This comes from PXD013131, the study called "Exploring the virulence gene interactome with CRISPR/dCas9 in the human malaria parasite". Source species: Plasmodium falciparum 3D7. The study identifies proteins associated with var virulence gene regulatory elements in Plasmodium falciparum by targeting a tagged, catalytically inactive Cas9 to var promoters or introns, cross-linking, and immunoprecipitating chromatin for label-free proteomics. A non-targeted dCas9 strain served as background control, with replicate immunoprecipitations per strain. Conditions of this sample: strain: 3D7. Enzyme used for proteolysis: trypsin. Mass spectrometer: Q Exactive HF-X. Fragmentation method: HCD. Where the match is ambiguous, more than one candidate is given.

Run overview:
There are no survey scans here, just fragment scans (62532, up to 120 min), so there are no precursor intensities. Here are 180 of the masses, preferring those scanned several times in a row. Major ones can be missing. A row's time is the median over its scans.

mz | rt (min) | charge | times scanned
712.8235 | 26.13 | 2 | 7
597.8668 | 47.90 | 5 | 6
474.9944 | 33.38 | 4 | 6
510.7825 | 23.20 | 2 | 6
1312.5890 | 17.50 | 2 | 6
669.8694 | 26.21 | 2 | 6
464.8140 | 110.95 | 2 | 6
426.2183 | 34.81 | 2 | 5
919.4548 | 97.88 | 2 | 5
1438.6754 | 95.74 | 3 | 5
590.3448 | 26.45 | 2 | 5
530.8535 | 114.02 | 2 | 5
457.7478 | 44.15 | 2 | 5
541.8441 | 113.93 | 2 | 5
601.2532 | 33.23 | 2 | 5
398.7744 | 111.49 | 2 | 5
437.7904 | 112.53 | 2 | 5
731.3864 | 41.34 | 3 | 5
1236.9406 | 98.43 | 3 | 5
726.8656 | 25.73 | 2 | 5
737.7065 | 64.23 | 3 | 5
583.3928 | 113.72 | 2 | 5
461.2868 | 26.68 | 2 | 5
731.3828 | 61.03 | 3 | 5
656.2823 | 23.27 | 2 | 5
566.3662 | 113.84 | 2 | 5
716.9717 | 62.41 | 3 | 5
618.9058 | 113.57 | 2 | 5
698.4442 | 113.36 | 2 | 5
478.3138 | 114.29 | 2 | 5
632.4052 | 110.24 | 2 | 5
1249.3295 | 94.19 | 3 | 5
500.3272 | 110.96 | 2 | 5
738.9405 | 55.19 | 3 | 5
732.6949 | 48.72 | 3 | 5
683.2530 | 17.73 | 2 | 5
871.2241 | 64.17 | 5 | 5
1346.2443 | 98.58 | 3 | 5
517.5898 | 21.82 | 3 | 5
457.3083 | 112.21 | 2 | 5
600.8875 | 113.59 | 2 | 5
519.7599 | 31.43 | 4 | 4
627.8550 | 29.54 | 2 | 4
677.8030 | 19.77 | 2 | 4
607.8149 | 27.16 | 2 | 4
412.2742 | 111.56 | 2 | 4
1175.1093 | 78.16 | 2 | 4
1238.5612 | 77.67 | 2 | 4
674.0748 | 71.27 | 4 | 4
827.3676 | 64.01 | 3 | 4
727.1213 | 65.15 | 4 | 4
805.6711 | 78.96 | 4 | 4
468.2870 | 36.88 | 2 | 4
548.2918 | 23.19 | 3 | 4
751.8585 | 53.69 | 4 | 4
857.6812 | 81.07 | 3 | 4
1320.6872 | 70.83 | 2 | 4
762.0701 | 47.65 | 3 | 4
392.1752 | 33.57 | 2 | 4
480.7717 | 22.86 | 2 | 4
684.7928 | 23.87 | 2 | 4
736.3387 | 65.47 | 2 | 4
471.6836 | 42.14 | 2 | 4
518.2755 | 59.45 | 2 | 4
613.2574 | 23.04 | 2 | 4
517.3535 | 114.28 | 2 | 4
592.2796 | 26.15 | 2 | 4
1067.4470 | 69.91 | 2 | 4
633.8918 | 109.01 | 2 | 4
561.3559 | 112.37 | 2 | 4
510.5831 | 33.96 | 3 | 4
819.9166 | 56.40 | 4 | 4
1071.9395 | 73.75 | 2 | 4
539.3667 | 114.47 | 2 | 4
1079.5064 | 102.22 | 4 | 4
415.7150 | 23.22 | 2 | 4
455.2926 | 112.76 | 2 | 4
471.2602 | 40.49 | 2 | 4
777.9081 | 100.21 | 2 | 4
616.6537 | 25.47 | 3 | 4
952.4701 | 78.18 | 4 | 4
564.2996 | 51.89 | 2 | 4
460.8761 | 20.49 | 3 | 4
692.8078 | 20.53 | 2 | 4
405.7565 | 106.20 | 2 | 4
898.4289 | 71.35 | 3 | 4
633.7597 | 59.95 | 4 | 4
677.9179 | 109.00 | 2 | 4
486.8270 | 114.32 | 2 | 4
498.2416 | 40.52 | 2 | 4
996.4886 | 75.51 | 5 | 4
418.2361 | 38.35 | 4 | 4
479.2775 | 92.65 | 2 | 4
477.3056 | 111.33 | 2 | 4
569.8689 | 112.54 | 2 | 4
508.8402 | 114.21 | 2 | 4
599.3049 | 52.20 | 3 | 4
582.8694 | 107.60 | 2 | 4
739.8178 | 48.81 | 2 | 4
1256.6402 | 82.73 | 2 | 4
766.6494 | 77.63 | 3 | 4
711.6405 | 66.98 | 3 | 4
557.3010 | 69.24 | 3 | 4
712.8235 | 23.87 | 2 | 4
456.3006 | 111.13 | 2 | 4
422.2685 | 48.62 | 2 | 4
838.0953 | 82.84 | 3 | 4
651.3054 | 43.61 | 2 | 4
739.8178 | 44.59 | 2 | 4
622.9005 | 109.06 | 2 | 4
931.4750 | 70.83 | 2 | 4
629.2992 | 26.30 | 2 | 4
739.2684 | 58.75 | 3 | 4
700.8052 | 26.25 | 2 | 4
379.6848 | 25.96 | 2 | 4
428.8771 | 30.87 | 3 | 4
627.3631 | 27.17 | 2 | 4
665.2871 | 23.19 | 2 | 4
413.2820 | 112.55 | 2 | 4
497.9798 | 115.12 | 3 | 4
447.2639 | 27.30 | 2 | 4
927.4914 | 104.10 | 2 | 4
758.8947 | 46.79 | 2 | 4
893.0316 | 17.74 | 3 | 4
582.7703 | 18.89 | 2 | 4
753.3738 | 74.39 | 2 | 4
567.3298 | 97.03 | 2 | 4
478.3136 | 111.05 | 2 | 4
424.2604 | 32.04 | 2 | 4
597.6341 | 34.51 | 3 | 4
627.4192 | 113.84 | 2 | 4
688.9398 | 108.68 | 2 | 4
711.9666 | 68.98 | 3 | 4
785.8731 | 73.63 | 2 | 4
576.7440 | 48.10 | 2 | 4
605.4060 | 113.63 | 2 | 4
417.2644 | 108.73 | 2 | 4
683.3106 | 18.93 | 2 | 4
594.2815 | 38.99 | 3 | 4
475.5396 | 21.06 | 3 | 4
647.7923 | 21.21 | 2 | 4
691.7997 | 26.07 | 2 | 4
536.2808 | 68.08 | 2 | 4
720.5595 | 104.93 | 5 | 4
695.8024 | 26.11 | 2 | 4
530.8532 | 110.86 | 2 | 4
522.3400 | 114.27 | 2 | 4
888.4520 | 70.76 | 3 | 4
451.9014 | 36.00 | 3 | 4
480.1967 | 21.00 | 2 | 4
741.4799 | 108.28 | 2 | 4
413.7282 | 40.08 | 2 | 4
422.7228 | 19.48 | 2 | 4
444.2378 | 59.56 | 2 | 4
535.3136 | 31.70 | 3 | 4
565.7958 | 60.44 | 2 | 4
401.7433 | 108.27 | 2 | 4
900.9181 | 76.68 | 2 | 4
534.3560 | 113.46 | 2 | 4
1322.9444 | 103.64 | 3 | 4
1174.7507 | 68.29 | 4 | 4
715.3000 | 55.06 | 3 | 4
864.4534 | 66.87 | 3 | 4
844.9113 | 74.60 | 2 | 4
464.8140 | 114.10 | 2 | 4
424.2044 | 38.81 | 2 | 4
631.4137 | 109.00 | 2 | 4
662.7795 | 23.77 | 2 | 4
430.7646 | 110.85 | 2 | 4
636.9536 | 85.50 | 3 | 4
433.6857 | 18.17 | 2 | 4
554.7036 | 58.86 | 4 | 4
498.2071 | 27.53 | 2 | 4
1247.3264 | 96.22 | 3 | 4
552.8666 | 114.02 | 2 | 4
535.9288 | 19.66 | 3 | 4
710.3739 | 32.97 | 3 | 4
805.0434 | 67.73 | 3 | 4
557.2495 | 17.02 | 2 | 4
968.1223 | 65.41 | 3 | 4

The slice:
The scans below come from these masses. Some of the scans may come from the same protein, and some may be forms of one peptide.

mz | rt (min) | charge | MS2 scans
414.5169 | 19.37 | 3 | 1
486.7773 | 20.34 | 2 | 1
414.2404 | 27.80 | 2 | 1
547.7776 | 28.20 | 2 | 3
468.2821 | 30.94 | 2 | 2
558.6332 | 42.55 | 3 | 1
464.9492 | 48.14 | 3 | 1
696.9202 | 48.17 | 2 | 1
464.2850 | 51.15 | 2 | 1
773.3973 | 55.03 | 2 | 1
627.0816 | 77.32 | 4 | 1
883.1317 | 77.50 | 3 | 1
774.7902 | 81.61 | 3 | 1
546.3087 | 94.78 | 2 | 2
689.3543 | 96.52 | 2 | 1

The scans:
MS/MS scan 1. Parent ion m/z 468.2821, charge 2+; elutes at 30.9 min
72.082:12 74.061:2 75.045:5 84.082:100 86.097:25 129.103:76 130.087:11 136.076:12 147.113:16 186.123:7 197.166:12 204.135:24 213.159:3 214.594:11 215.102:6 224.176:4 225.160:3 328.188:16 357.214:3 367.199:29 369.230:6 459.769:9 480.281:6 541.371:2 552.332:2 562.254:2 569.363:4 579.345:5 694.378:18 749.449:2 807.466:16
Fragment ions: y1+ +K 147.113, y2+ +G 204.135, y3+ +Y 367.199, y4+ +I 480.281, y5+ +V 579.345, y6+ +D 694.378, y7+ +L 807.466, b3+ +KLD 357.214, b5+ +VI 569.363, y1-H2O+ 129.103, y1-NH3+ 130.087, y2-H2O+ 186.123, b2-H2O+ 224.176, b2-NH3+ 225.160, a5+ 541.371, prec-NH3++ 459.769, internal VI 213.159, internal DV 215.102, internal LDV 328.188, V immonium 72.082, K-NH3 immonium 84.082, L/I immonium 86.097, Y immonium 136.076
Assignment: KLDVIYGK
Match confidence: confident
From: Large ribosomal subunit protein uL4 (PF3D7_0507100, Q8I431)

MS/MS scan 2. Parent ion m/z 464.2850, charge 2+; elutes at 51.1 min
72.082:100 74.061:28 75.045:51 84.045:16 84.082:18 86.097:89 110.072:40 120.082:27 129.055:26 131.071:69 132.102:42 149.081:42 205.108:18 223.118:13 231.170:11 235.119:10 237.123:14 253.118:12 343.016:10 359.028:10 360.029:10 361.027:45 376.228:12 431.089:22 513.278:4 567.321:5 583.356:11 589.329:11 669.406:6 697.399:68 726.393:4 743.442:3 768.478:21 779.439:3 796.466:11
Fragment ions: y1+ +L 132.102, y2+ +V 231.170, y6+ 743.442, b5+ 583.356, b6+ +N 697.399, b7+ +V 796.466, b7-NH3+ 779.439, a6+ 669.406, a7+ 768.478, internal RELN 513.278, V immonium 72.082, E-H2O immonium 84.045, L/I immonium 86.097
Assignment: AIRELNVL
Match confidence: fairly confident
From: Rhoptry-associated protein 2 (PF3D7_0501600, Q8I484)

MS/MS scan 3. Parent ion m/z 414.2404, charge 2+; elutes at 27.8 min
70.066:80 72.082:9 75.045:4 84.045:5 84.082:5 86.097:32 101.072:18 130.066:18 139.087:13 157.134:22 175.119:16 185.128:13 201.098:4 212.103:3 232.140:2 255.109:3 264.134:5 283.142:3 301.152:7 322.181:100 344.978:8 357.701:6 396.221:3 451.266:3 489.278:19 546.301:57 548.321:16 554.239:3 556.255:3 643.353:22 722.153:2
Fragment ions: y1+ +R 175.119, y2+ +G 232.140, y5+ +GSI 489.278, y6+ +G 546.301, y7+ +P 643.353, y7++ 322.181, y8++ +A 357.701, b2+ +LA 185.128, b5+ +PGG 396.221, a2+ 157.134, internal PGG 212.103, internal APGG 283.142, P immonium 70.066, L/I immonium 86.097
Assignment: LAPGGSIGR
Match confidence: confident
From: Large ribosomal subunit protein uL4 (PF3D7_0507100, Q8I431)

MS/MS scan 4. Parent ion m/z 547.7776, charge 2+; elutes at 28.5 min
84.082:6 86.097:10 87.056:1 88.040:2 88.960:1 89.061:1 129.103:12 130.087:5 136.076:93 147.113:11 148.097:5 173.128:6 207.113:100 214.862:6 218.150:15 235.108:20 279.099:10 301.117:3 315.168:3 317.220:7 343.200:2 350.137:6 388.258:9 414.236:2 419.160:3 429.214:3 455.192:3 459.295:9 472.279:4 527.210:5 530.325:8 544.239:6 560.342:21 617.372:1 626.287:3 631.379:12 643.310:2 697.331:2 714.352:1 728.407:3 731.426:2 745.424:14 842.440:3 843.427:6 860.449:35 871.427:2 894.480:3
Fragment ions: y1+ +K 147.113, y5+ 631.379, y6+ +N 745.424, y7+ +D 860.449, b2+ +FS 235.108, b3+ +D 350.137, y1-H2O+ 129.103, y1-NH3+ 130.087, y7-H2O+ 842.440, y7-NH3+ 843.427, a2+ 207.113, K-NH3 immonium 84.082, L/I immonium 86.097, N immonium 87.056, D immonium 88.040
Assignment: FSDNKELNK
Match confidence: leaning
From: Transcription initiation factor IIF subunit alpha (PF3D7_1447200, Q8IL00), if the peptide is right

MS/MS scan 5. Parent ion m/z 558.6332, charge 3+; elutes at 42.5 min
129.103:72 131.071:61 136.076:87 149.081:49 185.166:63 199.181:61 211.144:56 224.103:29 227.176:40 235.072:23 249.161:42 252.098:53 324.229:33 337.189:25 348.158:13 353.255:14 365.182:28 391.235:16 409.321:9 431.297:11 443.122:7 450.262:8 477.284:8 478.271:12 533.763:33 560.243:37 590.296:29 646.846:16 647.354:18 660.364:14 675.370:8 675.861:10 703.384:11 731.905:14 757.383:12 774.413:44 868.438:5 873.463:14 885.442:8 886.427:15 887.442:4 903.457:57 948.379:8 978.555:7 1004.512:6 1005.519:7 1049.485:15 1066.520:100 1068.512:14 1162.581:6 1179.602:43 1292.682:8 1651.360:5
Fragment ions: y4+ 431.297, y6+ +DN 660.364, y7+ +N 774.413, y8+ +E 903.457, y9+ +Y 1066.520, y9++ 533.763, y10+ +I 1179.602, y10++ 590.296, y11+ +I 1292.682, y11++ 646.846, y12++ +L 703.384, y1-H2O+ 129.103, y7-NH3+ 757.383, y8-H2O+ 885.442, y8-NH3+ 886.427, y9-NH3+ 1049.485, y10-NH3+ 1162.581, b3-NH3+ 252.098, b4-NH3+ 365.182, b5-H2O+ 477.284, b5-NH3+ 478.271, internal LI-CO 199.181, internal PL 211.144, internal LI 227.176, internal PLI 324.229, Y immonium 136.076
Assignment: NGPLIIYENDNGVKK
Match confidence: confident
From: Large ribosomal subunit protein uL4 (PF3D7_0507100, Q8I431)

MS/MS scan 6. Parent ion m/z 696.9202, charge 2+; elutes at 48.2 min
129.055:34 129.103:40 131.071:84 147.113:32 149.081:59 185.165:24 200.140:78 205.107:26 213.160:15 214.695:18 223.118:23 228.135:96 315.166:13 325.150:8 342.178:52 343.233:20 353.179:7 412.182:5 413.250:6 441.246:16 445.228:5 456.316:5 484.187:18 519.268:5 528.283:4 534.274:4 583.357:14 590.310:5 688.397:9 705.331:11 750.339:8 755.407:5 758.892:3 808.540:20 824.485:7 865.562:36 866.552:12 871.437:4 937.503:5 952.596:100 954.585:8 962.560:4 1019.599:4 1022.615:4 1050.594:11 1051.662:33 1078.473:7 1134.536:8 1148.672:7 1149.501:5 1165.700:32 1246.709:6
Fragment ions: y1+ +K 147.113, y3+ +PV 343.233, y4+ +L 456.316, y7+ +PVR 808.540, y8+ +G 865.562, y9+ +S 952.596, y10+ +V 1051.662, y11+ +N 1165.700, y11++ 583.357, b2+ +NL 228.135, b3+ +N 342.178, b4+ +V 441.246, b5+ +S 528.283, b10+ 1050.594, b12+ +PV 1246.709, y1-H2O+ 129.103, y11-NH3+ 1148.672, b3-NH3+ 325.150, a2+ 200.140, a4+ 413.250, a10+ 1022.615, prec-NH3++ 688.397
Assignment: NLNVSGPVRLPVK
Match confidence: confident
From: Small ribosomal subunit protein uS10 (PF3D7_1003500, Q8IK02)

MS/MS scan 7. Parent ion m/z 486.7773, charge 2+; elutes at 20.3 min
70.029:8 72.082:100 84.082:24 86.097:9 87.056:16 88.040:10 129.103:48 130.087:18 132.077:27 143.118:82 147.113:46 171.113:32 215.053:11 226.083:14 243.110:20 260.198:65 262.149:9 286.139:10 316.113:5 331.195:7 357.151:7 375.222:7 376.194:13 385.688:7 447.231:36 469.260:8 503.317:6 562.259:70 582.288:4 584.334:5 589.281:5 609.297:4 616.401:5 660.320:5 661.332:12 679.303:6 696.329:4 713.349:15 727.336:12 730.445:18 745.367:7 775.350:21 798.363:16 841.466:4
Fragment ions: y1+ +K 147.113, y2+ +L 260.198, y3+ +D 375.222, y4+ +K 503.317, y5+ +L 616.401, y6+ +N 730.445, b2+ +NQ 243.110, b3+ +N 357.151, b6+ +LKD 713.349, y1-H2O+ 129.103, y1-NH3+ 130.087, y7-NH3+ 841.466, b2-NH3+ 226.083, b6-NH3+ 696.329, a1+ 87.056, K-NH3 immonium 84.082, L/I immonium 86.097, D immonium 88.040
Assignment: NQNLKDLK
Match confidence: confident
From: Peroxiredoxin (PF3D7_1027300, Q8IJD0)

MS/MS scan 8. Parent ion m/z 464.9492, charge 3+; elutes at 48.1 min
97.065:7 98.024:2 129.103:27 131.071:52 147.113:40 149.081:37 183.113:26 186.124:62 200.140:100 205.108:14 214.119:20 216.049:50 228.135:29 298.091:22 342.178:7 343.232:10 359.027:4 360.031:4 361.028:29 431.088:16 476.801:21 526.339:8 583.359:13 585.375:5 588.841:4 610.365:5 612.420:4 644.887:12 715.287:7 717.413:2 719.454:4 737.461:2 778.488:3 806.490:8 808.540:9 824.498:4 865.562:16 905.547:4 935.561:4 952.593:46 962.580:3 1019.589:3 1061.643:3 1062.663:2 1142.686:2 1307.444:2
The same neutral mass as scan 6, in a different charge state and at about the same time. The peaks in common include that scan's b2+, b3+, y1+, y3+, y7+, y8+, y9+ and y11++.
Fragment ions: y1+ +K 147.113, y3+ +PV 343.232, y5+ +RL 612.420, y7+ +PV 808.540, y8+ +G 865.562, y9+ +S 952.593, y9++ 476.801, y10++ +V 526.339, y11++ +N 583.359, b2+ +NL 228.135, b3+ +N 342.178, y1-H2O+ 129.103, y9-NH3+ 935.561, a2+ 200.140, internal NV-CO 186.124, internal NV 214.119
Assignment: NLNVSGPVRLPVK
Match confidence: confident
From: Small ribosomal subunit protein uS10 (PF3D7_1003500, Q8IK02)

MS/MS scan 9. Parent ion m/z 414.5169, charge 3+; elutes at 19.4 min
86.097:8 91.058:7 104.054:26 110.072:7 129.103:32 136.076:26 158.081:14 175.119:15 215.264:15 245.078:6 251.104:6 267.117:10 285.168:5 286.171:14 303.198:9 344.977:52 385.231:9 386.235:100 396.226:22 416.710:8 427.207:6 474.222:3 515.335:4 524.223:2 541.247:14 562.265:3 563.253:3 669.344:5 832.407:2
Fragment ions: y1+ +R 175.119, y3+ +HD 427.207, y4+ +N 541.247, y5+ +K 669.344, y6+ +Y 832.407, y6++ 416.710, y7++ +D 474.222, y4-NH3+ 524.223, a2+ 267.117, M immonium 104.054, H immonium 110.072, Y immonium 136.076
Assignment: MYDYKNHDR
Match confidence: confident
From: Thioredoxin-related protein, putative (PF3D7_1352500, Q8IDH5)

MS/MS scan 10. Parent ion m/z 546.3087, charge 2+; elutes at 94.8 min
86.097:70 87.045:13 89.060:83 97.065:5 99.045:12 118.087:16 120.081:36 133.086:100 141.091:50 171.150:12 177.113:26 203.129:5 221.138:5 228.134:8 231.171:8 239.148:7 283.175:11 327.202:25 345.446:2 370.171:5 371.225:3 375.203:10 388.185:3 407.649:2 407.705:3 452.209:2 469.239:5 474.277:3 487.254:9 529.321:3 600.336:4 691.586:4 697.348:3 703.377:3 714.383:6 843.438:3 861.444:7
Fragment ions: y1+ +V 118.087, y2+ +L 231.171, b4+ 388.185, b5+ +V 487.254, b6+ +L 600.336, b7+ +N 714.383, b8+ +F 861.444, b4-H2O+ 370.171, b5-H2O+ 469.239, b7-NH3+ 697.348, b8-H2O+ 843.438, internal VLN 327.202, internal LNF 375.203, L/I immonium 86.097, F immonium 120.081
Assignment: SATQVLNFLV
Match confidence: fairly confident
From: Peroxiredoxin (PF3D7_1027300, Q8IJD0)

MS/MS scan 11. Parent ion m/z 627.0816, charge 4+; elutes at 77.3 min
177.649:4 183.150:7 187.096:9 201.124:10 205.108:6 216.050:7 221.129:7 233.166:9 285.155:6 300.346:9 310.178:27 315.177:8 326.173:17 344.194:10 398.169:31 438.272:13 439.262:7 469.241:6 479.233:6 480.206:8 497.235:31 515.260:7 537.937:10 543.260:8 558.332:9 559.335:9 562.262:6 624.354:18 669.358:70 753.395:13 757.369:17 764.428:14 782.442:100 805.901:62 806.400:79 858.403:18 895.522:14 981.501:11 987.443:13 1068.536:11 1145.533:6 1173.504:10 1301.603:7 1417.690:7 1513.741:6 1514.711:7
Fragment ions: y2+ +YK 310.178, y3+ +K 438.272, y4+ +W 624.354, y5+ +E 753.395, y7+ +LD 981.501, y8+ +S 1068.536, y12+ 1513.741, y12++ 757.369, y13++ +P 805.901, b3+ +KTN 344.194, b4++ +P 221.129, b6+ +LD 669.358, b7+ +L 782.442, b8+ +L 895.522, b6-H2O++ 326.173, b7-H2O+ 764.428, b8-H2O++ 439.262, internal SL 201.124, internal PPSNF 543.260, y13++ isotope 806.400
Assignment: KTNPLDLLPPSNFSLDEWKYK
Match confidence: confident
From: Elongation factor 1-gamma, putative (PF3D7_1338300, A0A5K1K967)

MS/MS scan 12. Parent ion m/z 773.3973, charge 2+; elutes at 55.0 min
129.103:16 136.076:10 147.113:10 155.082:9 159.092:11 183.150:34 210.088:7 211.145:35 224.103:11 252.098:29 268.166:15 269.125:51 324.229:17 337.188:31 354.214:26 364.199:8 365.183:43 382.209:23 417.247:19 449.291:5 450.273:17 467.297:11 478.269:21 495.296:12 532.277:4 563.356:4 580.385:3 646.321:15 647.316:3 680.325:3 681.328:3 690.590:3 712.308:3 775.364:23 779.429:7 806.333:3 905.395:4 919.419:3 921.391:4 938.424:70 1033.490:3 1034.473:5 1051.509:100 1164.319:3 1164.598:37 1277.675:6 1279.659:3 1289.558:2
Relative to scan 5, this peptide measures about 128.10 Da lighter. Shifted by that mass: scan 5's y6+ to 532.277 (y5+ here), y7+ to 646.321 (y6+ here), y8+ to 775.364 (y7+ here), y9+ to 938.424 (y8+ here), y10+ to 1051.509 (y9+ here).
Fragment ions: y1+ +K 147.113, y4+ +NGV 417.247, y5+ +D 532.277, y6+ +N 646.321, y7+ +E 775.364, y8+ +Y 938.424, y9+ +I 1051.509, y10+ +I 1164.598, y11+ +L 1277.675, b3+ +NGP 269.125, b4+ +L 382.209, b5+ +I 495.296, y1-H2O+ 129.103, y8-NH3+ 921.391, y9-H2O+ 1033.490, y9-NH3+ 1034.473, b3-NH3+ 252.098, b4-H2O+ 364.199, b4-NH3+ 365.183, b5-NH3+ 478.269, a4+ 354.214, a5+ 467.297, internal GP 155.082, internal PL-CO 183.150, internal PL 211.145, internal GPL 268.166, internal PLI 324.229, Y immonium 136.076
Assignment: NGPLIIYENDNGVK
Match confidence: confident
From: Large ribosomal subunit protein uL4 (PF3D7_0507100, Q8I431)

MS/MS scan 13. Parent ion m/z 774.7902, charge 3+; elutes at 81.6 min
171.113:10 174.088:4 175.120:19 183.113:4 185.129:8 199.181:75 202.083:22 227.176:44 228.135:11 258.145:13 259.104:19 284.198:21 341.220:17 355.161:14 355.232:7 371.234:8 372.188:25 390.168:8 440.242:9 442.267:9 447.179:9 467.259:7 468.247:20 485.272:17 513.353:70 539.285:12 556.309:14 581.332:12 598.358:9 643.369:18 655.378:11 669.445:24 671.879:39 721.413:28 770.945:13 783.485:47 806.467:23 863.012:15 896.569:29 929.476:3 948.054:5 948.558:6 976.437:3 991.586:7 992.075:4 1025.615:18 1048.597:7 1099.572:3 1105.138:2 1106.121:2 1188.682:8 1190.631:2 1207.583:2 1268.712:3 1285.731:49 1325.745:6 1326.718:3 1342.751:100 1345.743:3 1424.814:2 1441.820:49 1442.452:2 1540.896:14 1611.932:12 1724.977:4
Fragment ions: y1+ +R 175.120, y4+ +PLK 513.353, y6+ +GV 669.445, y7+ +N 783.485, y8+ +I 896.569, y9+ +E 1025.615, y10+ +Y 1188.682, y11+ +P 1285.731, y11++ 643.369, y12+ +G 1342.751, y12++ 671.879, y13+ +V 1441.820, y13++ 721.413, y14+ +V 1540.896, y14++ 770.945, y15+ +A 1611.932, y15++ 806.467, y16++ +L 863.012, y18++ +GL 948.054, y19++ +S 991.586, y20++ +N 1048.597, y21++ +L 1105.138, b2+ +IL 227.176, b3+ +N 341.220, b5+ +SG 485.272, b6+ +L 598.358, y11-NH3+ 1268.712, b5-H2O+ 467.259, b5-NH3+ 468.247, b6-NH3+ 581.332, a2+ 199.181, internal GL 171.113, internal NS-CO 174.088, internal LA 185.129, internal NS 202.083, internal LN 228.135, internal SGL 258.145, internal NSG 259.104, internal GLL 284.198, internal GLLA 355.232, internal LNSG 372.188, internal PYE 390.168, y18++ isotope 948.558
Assignment: ILNSGLLAVVGPYEINGVPLKR
Match confidence: confident
From: 60S ribosomal protein L6, putative (PF3D7_1338200, A0A5K1K8V8)

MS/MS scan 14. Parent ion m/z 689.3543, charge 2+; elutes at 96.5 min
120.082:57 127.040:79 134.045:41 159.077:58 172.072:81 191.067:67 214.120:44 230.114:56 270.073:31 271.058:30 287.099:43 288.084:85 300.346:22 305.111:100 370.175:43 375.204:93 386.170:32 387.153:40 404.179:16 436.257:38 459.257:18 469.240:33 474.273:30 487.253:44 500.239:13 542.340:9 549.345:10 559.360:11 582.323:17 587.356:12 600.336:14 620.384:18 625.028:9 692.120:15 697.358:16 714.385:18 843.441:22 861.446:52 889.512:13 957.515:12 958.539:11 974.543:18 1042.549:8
Against scan 10, this peptide measures about 286.09 Da heavier. The peaks in common include scan 10's b5+, b6+, b7+ and b8+. Moved by the same mass: that scan's y1+ to 404.179 (y4+ here).
Fragment ions: y1+ +D 134.045, y2+ +G 191.067, y3+ +N 305.111, y4+ +V 404.179, b2+ +SA 159.077, b5+ +TQV 487.253, b6+ +L 600.336, b7+ +N 714.385, b8+ +F 861.446, b9+ +L 974.543, y3-H2O+ 287.099, y3-NH3+ 288.084, y4-H2O+ 386.170, y4-NH3+ 387.153, y5-NH3+ 500.239, b4-H2O+ 370.175, b5-H2O+ 469.240, b6-H2O+ 582.323, b7-NH3+ 697.358, b8-H2O+ 843.441, b9-NH3+ 957.515, a5+ 459.257, internal NG 172.072, internal VN 214.120, internal TQ 230.114, internal LNF 375.204, internal VLNF 474.273, F immonium 120.082
Assignment: SATQVLNFLVNGD
Match confidence: confident
From: Peroxiredoxin (PF3D7_1027300, Q8IJD0)

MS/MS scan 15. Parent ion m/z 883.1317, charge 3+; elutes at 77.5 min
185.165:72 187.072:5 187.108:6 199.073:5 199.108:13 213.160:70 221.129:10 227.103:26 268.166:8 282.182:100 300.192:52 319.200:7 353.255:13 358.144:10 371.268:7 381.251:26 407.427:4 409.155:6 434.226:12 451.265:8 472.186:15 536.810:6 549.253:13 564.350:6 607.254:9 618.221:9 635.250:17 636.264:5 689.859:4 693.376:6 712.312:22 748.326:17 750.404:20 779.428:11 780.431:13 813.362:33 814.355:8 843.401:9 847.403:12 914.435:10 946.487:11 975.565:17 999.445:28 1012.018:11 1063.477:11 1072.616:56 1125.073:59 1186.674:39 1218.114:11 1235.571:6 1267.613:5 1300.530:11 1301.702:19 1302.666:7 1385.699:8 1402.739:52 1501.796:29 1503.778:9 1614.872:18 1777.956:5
Fragment ions: y3+ +YLR 451.265, y4+ +L 564.350, y6+ +GE 750.404, y8+ +PK 975.565, y9+ +P 1072.616, y9++ 536.810, y10+ +N 1186.674, y11+ +D 1301.702, y12+ +T 1402.739, y13+ +V 1501.796, y14+ +L 1614.872, y15+ +Y 1777.956, y16++ +N 946.487, y17++ +M 1012.018, y19++ +PE 1125.073, y21++ +SV 1218.114, b2+ +LV 213.160, b3+ +S 300.192, y12-NH3+ 1385.699, b3-H2O+ 282.182, b4-H2O+ 381.251, a2+ 185.165, internal GE 187.072, internal VS 187.108, internal PE-CO 199.108, internal PE 227.103, internal PEM 358.144, internal MNY 409.155, internal PEMN 472.186, internal PEMNY 635.250
Assignment: LVSVPEMNYLVTDNPPKGELYLR
Match confidence: confident
From: Long-chain-fatty-acid--CoA ligase (PF3D7_0525100, Q8I3L4)

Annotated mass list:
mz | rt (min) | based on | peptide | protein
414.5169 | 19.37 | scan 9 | MYDYKNHDR | Thioredoxin-related protein, putative (Q8IDH5)
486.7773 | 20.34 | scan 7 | NQNLKDLK | Peroxiredoxin (Q8IJD0)
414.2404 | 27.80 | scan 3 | LAPGGSIGR | Large ribosomal subunit protein uL4 (Q8I431)
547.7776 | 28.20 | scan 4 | FSDNKELNK (uncertain) | Transcription initiation factor IIF subunit alpha (Q8IL00), if the peptide is right
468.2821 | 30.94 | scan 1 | KLDVIYGK | Large ribosomal subunit protein uL4 (Q8I431)
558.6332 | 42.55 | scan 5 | NGPLIIYENDNGVKK | Large ribosomal subunit protein uL4 (Q8I431)
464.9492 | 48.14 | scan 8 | NLNVSGPVRLPVK | Small ribosomal subunit protein uS10 (Q8IK02)
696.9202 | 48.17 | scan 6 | NLNVSGPVRLPVK | Small ribosomal subunit protein uS10 (Q8IK02)
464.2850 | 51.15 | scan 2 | AIRELNVL | Rhoptry-associated protein 2 (Q8I484)
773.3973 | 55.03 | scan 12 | NGPLIIYENDNGVK | Large ribosomal subunit protein uL4 (Q8I431)
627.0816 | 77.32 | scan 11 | KTNPLDLLPPSNFSLDEWKYK | Elongation factor 1-gamma, putative (A0A5K1K967)
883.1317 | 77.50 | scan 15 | LVSVPEMNYLVTDNPPKGELYLR | Long-chain-fatty-acid--CoA ligase (Q8I3L4)
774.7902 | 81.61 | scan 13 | ILNSGLLAVVGPYEINGVPLKR | 60S ribosomal protein L6, putative (A0A5K1K8V8)
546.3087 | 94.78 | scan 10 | SATQVLNFLV | Peroxiredoxin (Q8IJD0)
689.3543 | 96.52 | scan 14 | SATQVLNFLVNGD | Peroxiredoxin (Q8IJD0)

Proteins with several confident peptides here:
- Scans 1, 3, 5 and 12: 4 peptides of Large ribosomal subunit protein uL4 (PF3D7_0507100, Q8I431). These scans cover residues 205-219, 240-248 and 259-266 of its 411 residues.
- Scans 7, 10 and 14: 3 peptides of Peroxiredoxin (PF3D7_1027300, Q8IJD0). These scans cover residues 147-159 and 310-317 of its 393 residues.